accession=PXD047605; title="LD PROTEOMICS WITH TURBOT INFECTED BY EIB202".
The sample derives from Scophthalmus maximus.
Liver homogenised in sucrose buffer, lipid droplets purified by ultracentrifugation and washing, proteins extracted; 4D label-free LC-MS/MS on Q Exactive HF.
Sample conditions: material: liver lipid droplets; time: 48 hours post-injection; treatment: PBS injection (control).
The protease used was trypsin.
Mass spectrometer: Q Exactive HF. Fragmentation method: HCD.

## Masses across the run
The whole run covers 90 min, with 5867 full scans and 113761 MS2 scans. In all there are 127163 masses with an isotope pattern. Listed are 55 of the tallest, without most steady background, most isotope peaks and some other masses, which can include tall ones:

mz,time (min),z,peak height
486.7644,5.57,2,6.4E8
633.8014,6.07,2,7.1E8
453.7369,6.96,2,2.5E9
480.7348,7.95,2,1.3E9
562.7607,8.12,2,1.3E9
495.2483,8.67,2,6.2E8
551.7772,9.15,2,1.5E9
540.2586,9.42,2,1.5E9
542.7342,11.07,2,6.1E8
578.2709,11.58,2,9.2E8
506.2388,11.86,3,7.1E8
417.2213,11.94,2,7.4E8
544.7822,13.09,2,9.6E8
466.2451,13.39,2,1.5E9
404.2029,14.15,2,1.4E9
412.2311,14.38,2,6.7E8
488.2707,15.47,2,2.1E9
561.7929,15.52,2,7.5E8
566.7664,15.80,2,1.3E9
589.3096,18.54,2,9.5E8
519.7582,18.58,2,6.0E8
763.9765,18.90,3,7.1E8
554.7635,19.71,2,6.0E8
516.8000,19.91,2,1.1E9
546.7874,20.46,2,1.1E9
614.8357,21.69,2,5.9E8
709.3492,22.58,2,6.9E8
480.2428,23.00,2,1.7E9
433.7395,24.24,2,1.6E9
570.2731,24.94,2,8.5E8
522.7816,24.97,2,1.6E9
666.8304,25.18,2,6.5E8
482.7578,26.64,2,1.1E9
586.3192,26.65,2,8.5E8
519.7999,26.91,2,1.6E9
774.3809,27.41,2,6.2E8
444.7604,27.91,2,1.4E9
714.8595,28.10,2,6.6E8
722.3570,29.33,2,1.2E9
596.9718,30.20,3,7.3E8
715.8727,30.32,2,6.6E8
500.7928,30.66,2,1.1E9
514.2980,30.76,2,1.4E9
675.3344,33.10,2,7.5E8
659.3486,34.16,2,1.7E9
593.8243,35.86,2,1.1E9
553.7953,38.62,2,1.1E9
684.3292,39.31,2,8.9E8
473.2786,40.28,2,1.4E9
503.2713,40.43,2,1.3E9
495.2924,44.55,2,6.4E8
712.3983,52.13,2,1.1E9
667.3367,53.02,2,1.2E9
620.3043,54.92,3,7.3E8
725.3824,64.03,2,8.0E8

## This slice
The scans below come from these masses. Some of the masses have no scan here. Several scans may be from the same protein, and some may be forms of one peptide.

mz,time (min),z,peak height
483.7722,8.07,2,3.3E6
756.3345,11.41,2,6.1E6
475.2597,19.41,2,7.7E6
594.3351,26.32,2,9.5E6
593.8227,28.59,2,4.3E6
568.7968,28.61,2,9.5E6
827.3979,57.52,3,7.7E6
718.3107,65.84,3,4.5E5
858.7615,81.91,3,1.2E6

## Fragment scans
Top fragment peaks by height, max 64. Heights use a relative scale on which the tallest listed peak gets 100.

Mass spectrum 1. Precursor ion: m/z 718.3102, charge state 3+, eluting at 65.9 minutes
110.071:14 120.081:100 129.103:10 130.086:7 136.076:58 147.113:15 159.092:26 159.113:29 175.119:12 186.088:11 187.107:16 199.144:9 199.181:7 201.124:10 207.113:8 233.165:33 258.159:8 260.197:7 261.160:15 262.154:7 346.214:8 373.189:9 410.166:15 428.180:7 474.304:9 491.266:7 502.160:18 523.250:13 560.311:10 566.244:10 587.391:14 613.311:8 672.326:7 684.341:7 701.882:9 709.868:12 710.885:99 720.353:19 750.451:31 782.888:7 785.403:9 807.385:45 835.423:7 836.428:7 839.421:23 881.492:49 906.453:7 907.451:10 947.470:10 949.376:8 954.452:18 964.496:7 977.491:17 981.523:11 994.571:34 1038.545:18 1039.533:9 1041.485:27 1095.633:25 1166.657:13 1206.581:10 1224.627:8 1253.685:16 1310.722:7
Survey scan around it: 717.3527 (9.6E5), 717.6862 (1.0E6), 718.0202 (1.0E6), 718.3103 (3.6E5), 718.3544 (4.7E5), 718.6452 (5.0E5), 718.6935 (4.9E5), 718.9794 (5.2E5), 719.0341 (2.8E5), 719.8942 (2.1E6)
Candidate: SVNPC(cam)EDFYSFSC(cam)GGWLK [99%]
From: Phosphate regulating endopeptidase homolog, X-linked (F2P81_019566, A0A6A4S7H0)
Peaks accounted for:
110.071 14 ?
120.081 100 F immonium
129.103 10 y1-H2O
130.086 7 y1-NH3
136.076 58 Y immonium
147.113 15 y1
159.092 26 W immonium
159.113 29 a2
175.119 12 ?
186.088 11 ?
187.107 16 b2
199.144 9 ?
199.181 7 ?
201.124 10 ?
207.113 8 ?
233.165 33 ?
258.159 8 ?
260.197 7 y2
261.160 15 ?
262.154 7 ?
346.214 8 ?
373.189 9 ?
410.166 15 ?
428.180 7 ?
474.304 9 ?
491.266 7 ?
502.160 18 int. PC(cam)ED
523.250 13 ?
560.311 10 ?
566.244 10 ?
587.391 14 ?
613.311 8 ?
672.326 7 ?
684.341 7 ?
701.882 9 ?
709.868 12 ?
710.885 99 ?
720.353 19 y6
750.451 31 ?
782.888 7 ?
785.403 9 ?
807.385 45 y7
835.423 7 ?
836.428 7 ?
839.421 23 ?
881.492 49 ?
906.453 7 ?
907.451 10 ?
947.470 10 ?
949.376 8 b8
954.452 18 y8
964.496 7 ?
977.491 17 ?
981.523 11 ?
994.571 34 ?
1038.545 18 ?
1039.533 9 ?
1041.485 27 y9
1095.633 25 ?
1166.657 13 ?
1206.581 10 ?
1224.627 8 ?
1253.685 16 ?
1310.722 7 ?

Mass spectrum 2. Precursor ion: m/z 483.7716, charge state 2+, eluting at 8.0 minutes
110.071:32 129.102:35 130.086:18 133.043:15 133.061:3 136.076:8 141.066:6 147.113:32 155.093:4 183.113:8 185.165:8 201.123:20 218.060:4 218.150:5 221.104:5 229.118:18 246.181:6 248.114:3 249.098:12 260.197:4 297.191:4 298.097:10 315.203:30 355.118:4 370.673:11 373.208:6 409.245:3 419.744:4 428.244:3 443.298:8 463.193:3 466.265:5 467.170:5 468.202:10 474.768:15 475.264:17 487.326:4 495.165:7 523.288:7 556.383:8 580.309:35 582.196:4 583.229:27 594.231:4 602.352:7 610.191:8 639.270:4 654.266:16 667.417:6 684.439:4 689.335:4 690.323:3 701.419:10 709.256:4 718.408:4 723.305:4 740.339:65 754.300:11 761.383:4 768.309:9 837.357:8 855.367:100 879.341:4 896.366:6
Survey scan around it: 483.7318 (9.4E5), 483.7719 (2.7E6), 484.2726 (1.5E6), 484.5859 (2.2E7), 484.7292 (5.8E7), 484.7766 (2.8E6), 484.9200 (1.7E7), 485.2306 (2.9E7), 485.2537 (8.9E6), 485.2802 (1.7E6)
Candidate: QHVDVQLK [99%]
From: Phosphate regulating endopeptidase homolog, X-linked (F2P81_019566, A0A6A4S7H0)
Peaks accounted for:
110.071 32 H immonium
129.102 35 y1-H2O
130.086 18 y1-NH3
133.043 15 ?
133.061 3 ?
136.076 8 ?
141.066 6 ?
147.113 32 y1
155.093 4 ?
183.113 8 ?
185.165 8 ?
201.123 20 ?
218.060 4 ?
218.150 5 ?
221.104 5 ?
229.118 18 ?
246.181 6 ?
248.114 3 b2-H2O
249.098 12 b2-NH3
260.197 4 y2
297.191 4 ?
298.097 10 ?
315.203 30 ?
355.118 4 ?
370.673 11 ?
373.208 6 ?
409.245 3 ?
419.744 4 y7 2+
428.244 3 ?
443.298 8 ?
463.193 3 b4-NH3
466.265 5 ?
467.170 5 ?
468.202 10 ?
474.768 15 precursor-H2O 2+
475.264 17 precursor-NH3 2+
487.326 4 y4
495.165 7 ?
523.288 7 ?
556.383 8 ?
580.309 35 ?
582.196 4 ?
583.229 27 ?
594.231 4 ?
602.352 7 y5
610.191 8 ?
639.270 4 ?
654.266 16 ?
667.417 6 ?
684.439 4 ?
689.335 4 b6-H2O
690.323 3 b6-NH3
701.419 10 y6
709.256 4 ?
718.408 4 ?
723.305 4 ?
740.339 65 ?
754.300 11 ?
761.383 4 ?
768.309 9 ?
837.357 8 ?
855.367 100 ?
879.341 4 ?
896.366 6 ?
Looks chimeric with: HC(cam)GLDANQLKPAK (3+, m/z 484.59): y2 218.150, b2 298.097, y3 315.203, b3 355.118, y4 443.298, b4 468.202, y5 556.383, b5 583.229, b6 654.266, y6 684.439, b7 768.309, b8 896.366

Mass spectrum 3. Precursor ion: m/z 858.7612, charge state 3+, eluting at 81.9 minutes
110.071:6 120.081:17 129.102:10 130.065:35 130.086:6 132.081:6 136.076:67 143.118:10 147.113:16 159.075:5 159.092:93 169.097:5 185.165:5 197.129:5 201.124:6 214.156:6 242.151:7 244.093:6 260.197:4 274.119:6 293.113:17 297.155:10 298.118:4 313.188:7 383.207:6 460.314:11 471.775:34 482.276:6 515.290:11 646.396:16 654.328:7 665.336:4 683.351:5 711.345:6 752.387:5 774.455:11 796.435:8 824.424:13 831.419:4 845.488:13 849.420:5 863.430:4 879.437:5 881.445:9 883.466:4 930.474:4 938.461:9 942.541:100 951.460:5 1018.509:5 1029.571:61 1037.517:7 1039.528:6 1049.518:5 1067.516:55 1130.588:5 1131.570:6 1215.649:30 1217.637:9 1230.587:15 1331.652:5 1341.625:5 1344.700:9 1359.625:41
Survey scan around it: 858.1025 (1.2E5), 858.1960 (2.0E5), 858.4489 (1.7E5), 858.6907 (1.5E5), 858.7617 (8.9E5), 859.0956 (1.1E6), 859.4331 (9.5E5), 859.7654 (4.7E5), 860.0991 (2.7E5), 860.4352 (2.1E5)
Candidate: WPVVGDGLGGEYEWSPAQWSLLK [90%]; PWVVGDGLGGEYEWSPAQWSLLK [5%]
These differ by one swap of neighbours.
From: Phosphate regulating endopeptidase homolog, X-linked (F2P81_019566, A0A6A4S7H0)
Fragments explained for the first candidate:
110.071 6 ?
120.081 17 ?
129.102 10 y1-H2O
130.065 35 ?
130.086 6 y1-NH3
132.081 6 ?
136.076 67 Y immonium
143.118 10 ?
147.113 16 y1
159.075 5 ?
159.092 93 W immonium
169.097 5 int. PA
185.165 5 ?
197.129 5 int. PV
201.124 6 int. SL
214.156 6 ?
242.151 7 ?
244.093 6 int. GGE
260.197 4 y2
274.119 6 int. WS
293.113 17 int. EY
297.155 10 int. PAQ
298.118 4 ?
313.188 7 ?
383.207 6 b3
460.314 11 y4
471.775 34 y8 2+
482.276 6 b4
515.290 11 y9 2+
646.396 16 y5
654.328 7 b6
665.336 4 ?
683.351 5 a7
711.345 6 b7
752.387 5 ?
774.455 11 y6
796.435 8 a8
824.424 13 b8
831.419 4 ?
845.488 13 y7
849.420 5 ?
863.430 4 ?
879.437 5 ?
881.445 9 b9
883.466 4 ?
930.474 4 ?
938.461 9 ?
942.541 100 y8
951.460 5 ?
1018.509 5 ?
1029.571 61 y9
1037.517 7 ?
1039.528 6 ?
1049.518 5 ?
1067.516 55 b11
1130.588 5 ?
1131.570 6 ?
1215.649 30 y10
1217.637 9 ?
1230.587 15 b12
1331.652 5 ?
1341.625 5 b13-H2O
1344.700 9 y11
1359.625 41 b13

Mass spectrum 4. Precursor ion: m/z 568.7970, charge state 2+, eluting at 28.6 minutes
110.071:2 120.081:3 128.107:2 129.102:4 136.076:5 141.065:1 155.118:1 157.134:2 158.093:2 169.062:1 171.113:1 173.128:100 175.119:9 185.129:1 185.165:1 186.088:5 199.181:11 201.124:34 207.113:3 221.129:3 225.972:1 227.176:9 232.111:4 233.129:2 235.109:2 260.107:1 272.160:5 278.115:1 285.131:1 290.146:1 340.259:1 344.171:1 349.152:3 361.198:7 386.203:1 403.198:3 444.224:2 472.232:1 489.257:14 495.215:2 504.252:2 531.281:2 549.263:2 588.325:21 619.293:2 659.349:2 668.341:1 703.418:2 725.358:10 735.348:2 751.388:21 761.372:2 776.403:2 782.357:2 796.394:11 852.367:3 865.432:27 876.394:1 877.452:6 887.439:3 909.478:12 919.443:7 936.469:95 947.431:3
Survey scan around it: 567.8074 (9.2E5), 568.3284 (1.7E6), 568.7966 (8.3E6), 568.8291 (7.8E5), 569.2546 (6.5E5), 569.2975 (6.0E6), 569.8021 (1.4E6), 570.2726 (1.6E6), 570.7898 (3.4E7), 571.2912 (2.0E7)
Candidate: TVANYVQWR [99%]
From: Phosphate regulating endopeptidase homolog, X-linked (F2P81_019566, A0A6A4S7H0)
Peaks accounted for:
110.071 2 ?
120.081 3 ?
128.107 2 ?
129.102 4 ?
136.076 5 Y immonium
141.065 1 ?
155.118 1 ?
157.134 2 ?
158.093 2 y1-NH3
169.062 1 ?
171.113 1 int. VA
173.128 100 a2
175.119 9 y1
185.129 1 ?
185.165 1 ?
186.088 5 int. AN
199.181 11 ?
201.124 34 b2
207.113 3 ?
221.129 3 ?
225.972 1 ?
227.176 9 ?
232.111 4 ?
233.129 2 ?
235.109 2 ?
260.107 1 ?
272.160 5 b3
278.115 1 int. NY
285.131 1 ?
290.146 1 ?
340.259 1 ?
344.171 1 y2-NH3
349.152 3 int. ANY
361.198 7 y2
386.203 1 b4
403.198 3 ?
444.224 2 ?
472.232 1 y3-NH3
489.257 14 y3
495.215 2 ?
504.252 2 ?
531.281 2 ?
549.263 2 b5
588.325 21 y4
619.293 2 ?
659.349 2 ?
668.341 1 ?
703.418 2 ?
725.358 10 ?
735.348 2 ?
751.388 21 y5
761.372 2 ?
776.403 2 ?
782.357 2 ?
796.394 11 ?
852.367 3 ?
865.432 27 y6
876.394 1 ?
877.452 6 ?
887.439 3 ?
909.478 12 ?
919.443 7 y7-NH3
936.469 95 y7
947.431 3 ?
Looks chimeric with: LIIAGTSAYAR (2+, m/z 568.33): b2 227.176, b3 340.259, y6 668.341, y7 725.358, y8 796.394, y9 909.478

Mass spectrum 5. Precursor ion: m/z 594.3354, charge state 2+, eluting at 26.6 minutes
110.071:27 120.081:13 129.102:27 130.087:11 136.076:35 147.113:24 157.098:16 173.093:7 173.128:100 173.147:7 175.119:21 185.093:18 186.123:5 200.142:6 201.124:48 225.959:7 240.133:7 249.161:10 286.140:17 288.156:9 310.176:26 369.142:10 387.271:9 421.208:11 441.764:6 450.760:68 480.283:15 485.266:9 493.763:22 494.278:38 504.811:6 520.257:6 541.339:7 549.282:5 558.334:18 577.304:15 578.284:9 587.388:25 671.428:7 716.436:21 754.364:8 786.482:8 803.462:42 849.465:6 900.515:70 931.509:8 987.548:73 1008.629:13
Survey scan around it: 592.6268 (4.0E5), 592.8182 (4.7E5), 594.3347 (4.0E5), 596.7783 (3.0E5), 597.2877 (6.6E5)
Candidate: SISPSETVIVR [99%]
From: Phosphate regulating endopeptidase homolog, X-linked (F2P81_019566, A0A6A4S7H0)
Peaks accounted for:
110.071 27 ?
120.081 13 ?
129.102 27 ?
130.087 11 ?
136.076 35 ?
147.113 24 ?
157.098 16 int. SP-CO
173.093 7 ?
173.128 100 a2
173.147 7 ?
175.119 21 y1
185.093 18 int. SP
186.123 5 ?
200.142 6 ?
201.124 48 b2
225.959 7 ?
240.133 7 ?
249.161 10 ?
286.140 17 ?
288.156 9 b3
310.176 26 ?
369.142 10 ?
387.271 9 y3
421.208 11 ?
441.764 6 ?
450.760 68 y8 2+
480.283 15 ?
485.266 9 ?
493.763 22 ?
494.278 38 y9 2+
504.811 6 ?
520.257 6 ?
541.339 7 ?
549.282 5 ?
558.334 18 ?
577.304 15 ?
578.284 9 ?
587.388 25 y5
671.428 7 ?
716.436 21 y6
754.364 8 ?
786.482 8 ?
803.462 42 y7
849.465 6 ?
900.515 70 y8
931.509 8 ?
987.548 73 y9
1008.629 13 ?

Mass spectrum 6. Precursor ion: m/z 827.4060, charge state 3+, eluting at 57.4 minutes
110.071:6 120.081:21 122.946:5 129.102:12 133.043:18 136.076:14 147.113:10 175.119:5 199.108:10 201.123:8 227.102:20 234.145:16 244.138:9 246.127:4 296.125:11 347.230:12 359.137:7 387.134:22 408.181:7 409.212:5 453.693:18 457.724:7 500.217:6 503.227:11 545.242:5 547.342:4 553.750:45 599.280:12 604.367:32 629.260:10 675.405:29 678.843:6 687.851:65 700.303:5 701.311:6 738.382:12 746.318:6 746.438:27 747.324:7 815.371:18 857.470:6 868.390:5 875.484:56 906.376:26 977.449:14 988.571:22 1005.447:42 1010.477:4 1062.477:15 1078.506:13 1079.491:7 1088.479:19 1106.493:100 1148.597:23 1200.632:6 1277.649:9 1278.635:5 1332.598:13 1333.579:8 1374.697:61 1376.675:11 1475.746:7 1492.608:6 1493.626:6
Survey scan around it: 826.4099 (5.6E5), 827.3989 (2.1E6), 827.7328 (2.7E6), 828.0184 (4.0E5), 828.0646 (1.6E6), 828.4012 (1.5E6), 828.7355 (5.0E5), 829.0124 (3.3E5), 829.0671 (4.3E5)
Candidate: SRPEEFC(cam)VTPEC(cam)IEAAGSILSK [90%]
From: Phosphate regulating endopeptidase homolog, X-linked (F2P81_019566, A0A6A4S7H0)
Peaks accounted for:
110.071 6 ?
120.081 21 F immonium
122.946 5 ?
129.102 12 y1-H2O
133.043 18 C(cam) immonium
136.076 14 ?
147.113 10 y1
175.119 5 ?
199.108 10 int. TP
201.123 8 int. VT
227.102 20 int. PE
234.145 16 y2
244.138 9 b2
246.127 4 ?
296.125 11 ?
347.230 12 y3
359.137 7 ?
387.134 22 int. PEC(cam)
408.181 7 ?
409.212 5 ?
453.693 18 b7 2+
457.724 7 ?
500.217 6 int. PEC(cam)I
503.227 11 b8 2+
545.242 5 b9-NH3 2+
547.342 4 y5
553.750 45 b9 2+
599.280 12 b5
604.367 32 y6
629.260 10 int. PEC(cam)IE
675.405 29 y7
678.843 6 y13-H2O 2+
687.851 65 y13 2+
700.303 5 ?
701.311 6 ?
738.382 12 y14 2+
746.318 6 ?
746.438 27 y8
747.324 7 ?
815.371 18 ?
857.470 6 y9-H2O
868.390 5 ?
875.484 56 y9
906.376 26 b7
977.449 14 a8
988.571 22 y10
1005.447 42 b8
1010.477 4 ?
1062.477 15 ?
1078.506 13 a9
1079.491 7 ?
1088.479 19 b9-H2O
1106.493 100 b9
1148.597 23 y11
1200.632 6 ?
1277.649 9 y12
1278.635 5 ?
1332.598 13 b11
1333.579 8 ?
1374.697 61 y13
1376.675 11 ?
1475.746 7 y14
1492.608 6 b12
1493.626 6 ?

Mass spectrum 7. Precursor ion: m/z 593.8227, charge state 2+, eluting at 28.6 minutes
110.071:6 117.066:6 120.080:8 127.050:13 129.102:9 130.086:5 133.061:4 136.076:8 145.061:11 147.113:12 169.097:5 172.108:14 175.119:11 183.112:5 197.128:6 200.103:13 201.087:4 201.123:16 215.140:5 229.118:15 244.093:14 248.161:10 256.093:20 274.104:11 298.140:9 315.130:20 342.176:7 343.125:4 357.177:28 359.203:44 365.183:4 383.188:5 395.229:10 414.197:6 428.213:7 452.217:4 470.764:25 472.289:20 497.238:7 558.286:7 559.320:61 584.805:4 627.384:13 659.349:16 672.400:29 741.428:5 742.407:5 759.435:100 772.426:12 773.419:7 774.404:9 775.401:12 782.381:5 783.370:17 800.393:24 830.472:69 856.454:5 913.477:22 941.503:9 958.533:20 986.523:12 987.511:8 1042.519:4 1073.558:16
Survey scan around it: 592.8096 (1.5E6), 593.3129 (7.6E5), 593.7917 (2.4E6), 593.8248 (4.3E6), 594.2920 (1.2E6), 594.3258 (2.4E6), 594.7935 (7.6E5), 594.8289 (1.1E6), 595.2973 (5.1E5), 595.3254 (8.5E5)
Candidate: LDQASLSLPSR [99%]
From: Phosphate regulating endopeptidase homolog, X-linked (F2P81_019566, A0A6A4S7H0)
Peaks accounted for:
110.071 6 ?
117.066 6 ?
120.080 8 ?
127.050 13 ?
129.102 9 ?
130.086 5 ?
133.061 4 ?
136.076 8 ?
145.061 11 ?
147.113 12 ?
169.097 5 ?
172.108 14 int. QA-CO
175.119 11 y1
183.112 5 ?
197.128 6 ?
200.103 13 int. QA
201.087 4 ?
201.123 16 a2
215.140 5 ?
229.118 15 b2
244.093 14 int. DQ
248.161 10 ?
256.093 20 ?
274.104 11 ?
298.140 9 ?
315.130 20 int. DQA
342.176 7 y3-NH3
343.125 4 ?
357.177 28 b3
359.203 44 y3
365.183 4 ?
383.188 5 ?
395.229 10 ?
414.197 6 ?
428.213 7 b4
452.217 4 ?
470.764 25 y9-H2O 2+
472.289 20 y4
497.238 7 b5-H2O
558.286 7 ?
559.320 61 y5
584.805 4 ?
627.384 13 ?
659.349 16 ?
672.400 29 y6
741.428 5 y7-H2O
742.407 5 y7-NH3
759.435 100 y7
772.426 12 ?
773.419 7 ?
774.404 9 ?
775.401 12 ?
782.381 5 ?
783.370 17 ?
800.393 24 ?
830.472 69 y8
856.454 5 ?
913.477 22 ?
941.503 9 y9-NH3
958.533 20 y9
986.523 12 ?
987.511 8 ?
1042.519 4 ?
1073.558 16 y10

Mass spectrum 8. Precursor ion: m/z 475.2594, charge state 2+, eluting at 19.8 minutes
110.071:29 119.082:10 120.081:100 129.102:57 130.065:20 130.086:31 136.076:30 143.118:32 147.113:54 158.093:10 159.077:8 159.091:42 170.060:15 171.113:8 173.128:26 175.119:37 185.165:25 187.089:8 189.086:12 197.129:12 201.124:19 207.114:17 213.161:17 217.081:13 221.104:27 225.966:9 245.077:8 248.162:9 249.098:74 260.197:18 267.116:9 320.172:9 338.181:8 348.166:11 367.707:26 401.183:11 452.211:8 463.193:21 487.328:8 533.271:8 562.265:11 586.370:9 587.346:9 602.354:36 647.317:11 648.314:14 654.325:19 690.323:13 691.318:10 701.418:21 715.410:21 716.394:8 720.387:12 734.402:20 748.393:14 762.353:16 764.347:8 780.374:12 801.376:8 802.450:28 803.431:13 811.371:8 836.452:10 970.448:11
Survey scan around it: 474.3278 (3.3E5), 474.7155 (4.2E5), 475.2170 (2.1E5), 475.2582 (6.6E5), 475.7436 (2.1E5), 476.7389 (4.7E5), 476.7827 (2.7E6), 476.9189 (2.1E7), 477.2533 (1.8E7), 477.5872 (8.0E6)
Relative to scan 2, this peptide measures about 17.02 Da lighter. Shared peaks include scan 2's y1, y2, y4, y5 and y6.
Candidate: (pyro)-QHVDVQLK [99%]
From: Phosphate regulating endopeptidase homolog, X-linked (F2P81_019566, A0A6A4S7H0)
Peaks accounted for:
110.071 29 H immonium
119.082 10 ?
120.081 100 ?
129.102 57 y1-H2O
130.065 20 ?
130.086 31 y1-NH3
136.076 30 ?
143.118 32 ?
147.113 54 y1
158.093 10 ?
159.077 8 ?
159.091 42 ?
170.060 15 ?
171.113 8 ?
173.128 26 ?
175.119 37 ?
185.165 25 ?
187.089 8 ?
189.086 12 ?
197.129 12 ?
201.124 19 ?
207.114 17 ?
213.161 17 ?
217.081 13 ?
221.104 27 a2
225.966 9 ?
245.077 8 ?
248.162 9 ?
249.098 74 b2
260.197 18 y2
267.116 9 ?
320.172 9 a3
338.181 8 ?
348.166 11 b3
367.707 26 ?
401.183 11 ?
452.211 8 ?
463.193 21 b4
487.328 8 y4
533.271 8 ?
562.265 11 b5
586.370 9 ?
587.346 9 ?
602.354 36 y5
647.317 11 ?
648.314 14 ?
654.325 19 ?
690.323 13 b6
691.318 10 ?
701.418 21 y6
715.410 21 ?
716.394 8 ?
720.387 12 ?
734.402 20 ?
748.393 14 ?
762.353 16 ?
764.347 8 ?
780.374 12 ?
801.376 8 ?
802.450 28 ?
803.431 13 ?
811.371 8 ?
836.452 10 ?
970.448 11 ?

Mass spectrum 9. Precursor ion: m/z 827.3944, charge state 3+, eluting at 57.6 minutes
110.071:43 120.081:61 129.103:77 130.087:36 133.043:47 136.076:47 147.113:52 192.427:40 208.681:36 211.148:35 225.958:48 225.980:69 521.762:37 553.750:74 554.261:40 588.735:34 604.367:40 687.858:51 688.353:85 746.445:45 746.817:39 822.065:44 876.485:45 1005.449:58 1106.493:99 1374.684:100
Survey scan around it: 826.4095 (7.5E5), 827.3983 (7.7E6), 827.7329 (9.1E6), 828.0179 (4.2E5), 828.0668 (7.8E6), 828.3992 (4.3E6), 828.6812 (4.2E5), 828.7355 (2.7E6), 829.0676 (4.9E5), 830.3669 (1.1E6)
Same precursor as scan 6 and at about the same time. Shared peaks include scan 6's b8, b9, b9 2+, y1, y6, y8, y13 and y13 2+.
Candidate: SRPEEFC(cam)VTPEC(cam)IEAAGSILSK [90%]
From: Phosphate regulating endopeptidase homolog, X-linked (F2P81_019566, A0A6A4S7H0)
Peaks accounted for:
110.071 43 ?
120.081 61 F immonium
129.103 77 y1-H2O
130.087 36 y1-NH3
133.043 47 C(cam) immonium
136.076 47 ?
147.113 52 y1
192.427 40 ?
208.681 36 ?
211.148 35 ?
225.958 48 ?
225.980 69 ?
521.762 37 ?
553.750 74 b9 2+
554.261 40 ?
588.735 34 ?
604.367 40 y6
687.858 51 y13 2+
688.353 85 ?
746.445 45 y8
746.817 39 b12 2+
822.065 44 ?
876.485 45 ?
1005.449 58 b8
1106.493 99 b9
1374.684 100 y13

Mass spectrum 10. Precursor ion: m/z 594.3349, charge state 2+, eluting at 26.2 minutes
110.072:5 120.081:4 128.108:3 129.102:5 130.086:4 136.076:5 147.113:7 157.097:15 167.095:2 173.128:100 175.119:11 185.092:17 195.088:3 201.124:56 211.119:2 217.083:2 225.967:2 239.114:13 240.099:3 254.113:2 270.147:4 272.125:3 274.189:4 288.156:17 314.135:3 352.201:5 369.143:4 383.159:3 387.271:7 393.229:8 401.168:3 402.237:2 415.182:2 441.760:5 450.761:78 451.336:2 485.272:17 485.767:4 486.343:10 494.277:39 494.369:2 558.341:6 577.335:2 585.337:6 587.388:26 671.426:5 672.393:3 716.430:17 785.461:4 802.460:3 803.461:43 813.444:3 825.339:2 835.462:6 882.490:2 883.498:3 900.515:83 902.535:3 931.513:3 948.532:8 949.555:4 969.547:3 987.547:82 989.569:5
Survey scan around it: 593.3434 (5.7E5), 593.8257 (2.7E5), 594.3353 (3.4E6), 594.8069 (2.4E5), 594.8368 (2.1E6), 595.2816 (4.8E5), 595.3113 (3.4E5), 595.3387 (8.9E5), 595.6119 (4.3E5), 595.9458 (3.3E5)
The same precursor as scan 5 and at about the same time. The peaks in common include scan 5's y3, y5, y6, y7, y8, y8 2+, y9 and y9 2+.
Candidate: SISPSETVIVR [99%]
From: Phosphate regulating endopeptidase homolog, X-linked (F2P81_019566, A0A6A4S7H0)
Peaks accounted for:
110.072 5 ?
120.081 4 ?
128.108 3 ?
129.102 5 ?
130.086 4 ?
136.076 5 ?
147.113 7 ?
157.097 15 int. SP-CO
167.095 2 ?
173.128 100 a2
175.119 11 y1
185.092 17 int. SP
195.088 3 ?
201.124 56 b2
211.119 2 ?
217.083 2 int. SE
225.967 2 ?
239.114 13 ?
240.099 3 ?
254.113 2 int. SPS-H2O
270.147 4 b3-H2O
272.125 3 int. SPS
274.189 4 y2
288.156 17 b3
314.135 3 int. PSE
352.201 5 ?
369.143 4 ?
383.159 3 ?
387.271 7 y3
393.229 8 y7-H2O 2+
401.168 3 int. SPSE
402.237 2 y7 2+
415.182 2 int. PSET
441.760 5 y8-H2O 2+
450.761 78 y8 2+
451.336 2 ?
485.272 17 y9-H2O 2+
485.767 4 y9-NH3 2+
486.343 10 y4
494.277 39 y9 2+
494.369 2 ?
558.341 6 ?
577.335 2 ?
585.337 6 ?
587.388 26 y5
671.426 5 ?
672.393 3 ?
716.430 17 y6
785.461 4 ?
802.460 3 ?
803.461 43 y7
813.444 3 ?
825.339 2 ?
835.462 6 ?
882.490 2 ?
883.498 3 ?
900.515 83 y8
902.535 3 ?
931.513 3 ?
948.532 8 ?
949.555 4 ?
969.547 3 ?
987.547 82 y9
989.569 5 ?

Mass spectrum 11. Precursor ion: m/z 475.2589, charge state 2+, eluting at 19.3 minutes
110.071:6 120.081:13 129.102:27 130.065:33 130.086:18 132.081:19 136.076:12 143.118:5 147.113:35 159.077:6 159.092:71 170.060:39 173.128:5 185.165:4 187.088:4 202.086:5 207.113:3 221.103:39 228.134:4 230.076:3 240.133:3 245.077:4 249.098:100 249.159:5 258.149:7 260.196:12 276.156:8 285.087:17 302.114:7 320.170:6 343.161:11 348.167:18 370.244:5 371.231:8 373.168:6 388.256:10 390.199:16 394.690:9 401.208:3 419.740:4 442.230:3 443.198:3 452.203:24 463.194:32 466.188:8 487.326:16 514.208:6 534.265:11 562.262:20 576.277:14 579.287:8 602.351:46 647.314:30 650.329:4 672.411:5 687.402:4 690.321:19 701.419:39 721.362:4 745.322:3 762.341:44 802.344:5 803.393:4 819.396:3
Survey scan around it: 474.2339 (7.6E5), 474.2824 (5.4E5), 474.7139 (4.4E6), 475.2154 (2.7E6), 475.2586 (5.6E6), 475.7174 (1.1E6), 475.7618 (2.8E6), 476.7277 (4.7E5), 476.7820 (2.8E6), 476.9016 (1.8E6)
Same precursor as scan 8 and at about the same time. Recurring here: that scan's b4, b5, b6, y1, y2, y4, y5 and y6.
Candidate: (pyro)-QHVDVQLK [99%]
From: Phosphate regulating endopeptidase homolog, X-linked (F2P81_019566, A0A6A4S7H0)
Peaks accounted for:
110.071 6 H immonium
120.081 13 ?
129.102 27 y1-H2O
130.065 33 ?
130.086 18 y1-NH3
132.081 19 ?
136.076 12 ?
143.118 5 ?
147.113 35 y1
159.077 6 ?
159.092 71 ?
170.060 39 ?
173.128 5 ?
185.165 4 ?
187.088 4 ?
202.086 5 ?
207.113 3 ?
221.103 39 a2
228.134 4 int. VQ
230.076 3 ?
240.133 3 ?
245.077 4 ?
249.098 100 b2
249.159 5 ?
258.149 7 ?
260.196 12 y2
276.156 8 ?
285.087 17 ?
302.114 7 ?
320.170 6 a3
343.161 11 int. DVQ
348.167 18 b3
370.244 5 y3-H2O
371.231 8 y3-NH3
373.168 6 ?
388.256 10 y3
390.199 16 ?
394.690 9 ?
401.208 3 ?
419.740 4 y7 2+
442.230 3 int. VDVQ
443.198 3 ?
452.203 24 ?
463.194 32 b4
466.188 8 ?
487.326 16 y4
514.208 6 ?
534.265 11 a5
562.262 20 b5
576.277 14 ?
579.287 8 ?
602.351 46 y5
647.314 30 ?
650.329 4 ?
672.411 5 ?
687.402 4 ?
690.321 19 b6
701.419 39 y6
721.362 4 ?
745.322 3 ?
762.341 44 ?
802.344 5 ?
803.393 4 ?
819.396 3 ?
Looks chimeric with: WDAWNEK (2+, m/z 474.71): y2 276.156, b2 302.114, y3 390.199, y4 576.277, y5 647.314, y6 762.341

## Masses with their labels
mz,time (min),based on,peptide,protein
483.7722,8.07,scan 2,QHVDVQLK,"Phosphate regulating endopeptidase homolog, X-linked (A0A6A4S7H0)"
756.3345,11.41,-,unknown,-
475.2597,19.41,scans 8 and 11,(pyro)-QHVDVQLK,"Phosphate regulating endopeptidase homolog, X-linked (A0A6A4S7H0)"
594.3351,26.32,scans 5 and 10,SISPSETVIVR,"Phosphate regulating endopeptidase homolog, X-linked (A0A6A4S7H0)"
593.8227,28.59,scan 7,LDQASLSLPSR,"Phosphate regulating endopeptidase homolog, X-linked (A0A6A4S7H0)"
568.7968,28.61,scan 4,TVANYVQWR,"Phosphate regulating endopeptidase homolog, X-linked (A0A6A4S7H0)"
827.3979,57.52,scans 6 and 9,SRPEEFC(cam)VTPEC(cam)IEAAGSILSK,"Phosphate regulating endopeptidase homolog, X-linked (A0A6A4S7H0)"
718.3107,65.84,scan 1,SVNPC(cam)EDFYSFSC(cam)GGWLK,"Phosphate regulating endopeptidase homolog, X-linked (A0A6A4S7H0)"
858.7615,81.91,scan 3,WPVVGDGLGGEYEWSPAQWSLLK,"Phosphate regulating endopeptidase homolog, X-linked (A0A6A4S7H0)"

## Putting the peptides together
- Scans 1, 2, 3, 4, 5, 6, 7, 8, 9, 10 and 11: 7 peptides of Phosphate regulating endopeptidase homolog, X-linked (F2P81_019566, A0A6A4S7H0). These scans cover residues 23-44, 48-65, 84-91, 141-163, 196-206, 305-315 and 334-342 of its 762 residues.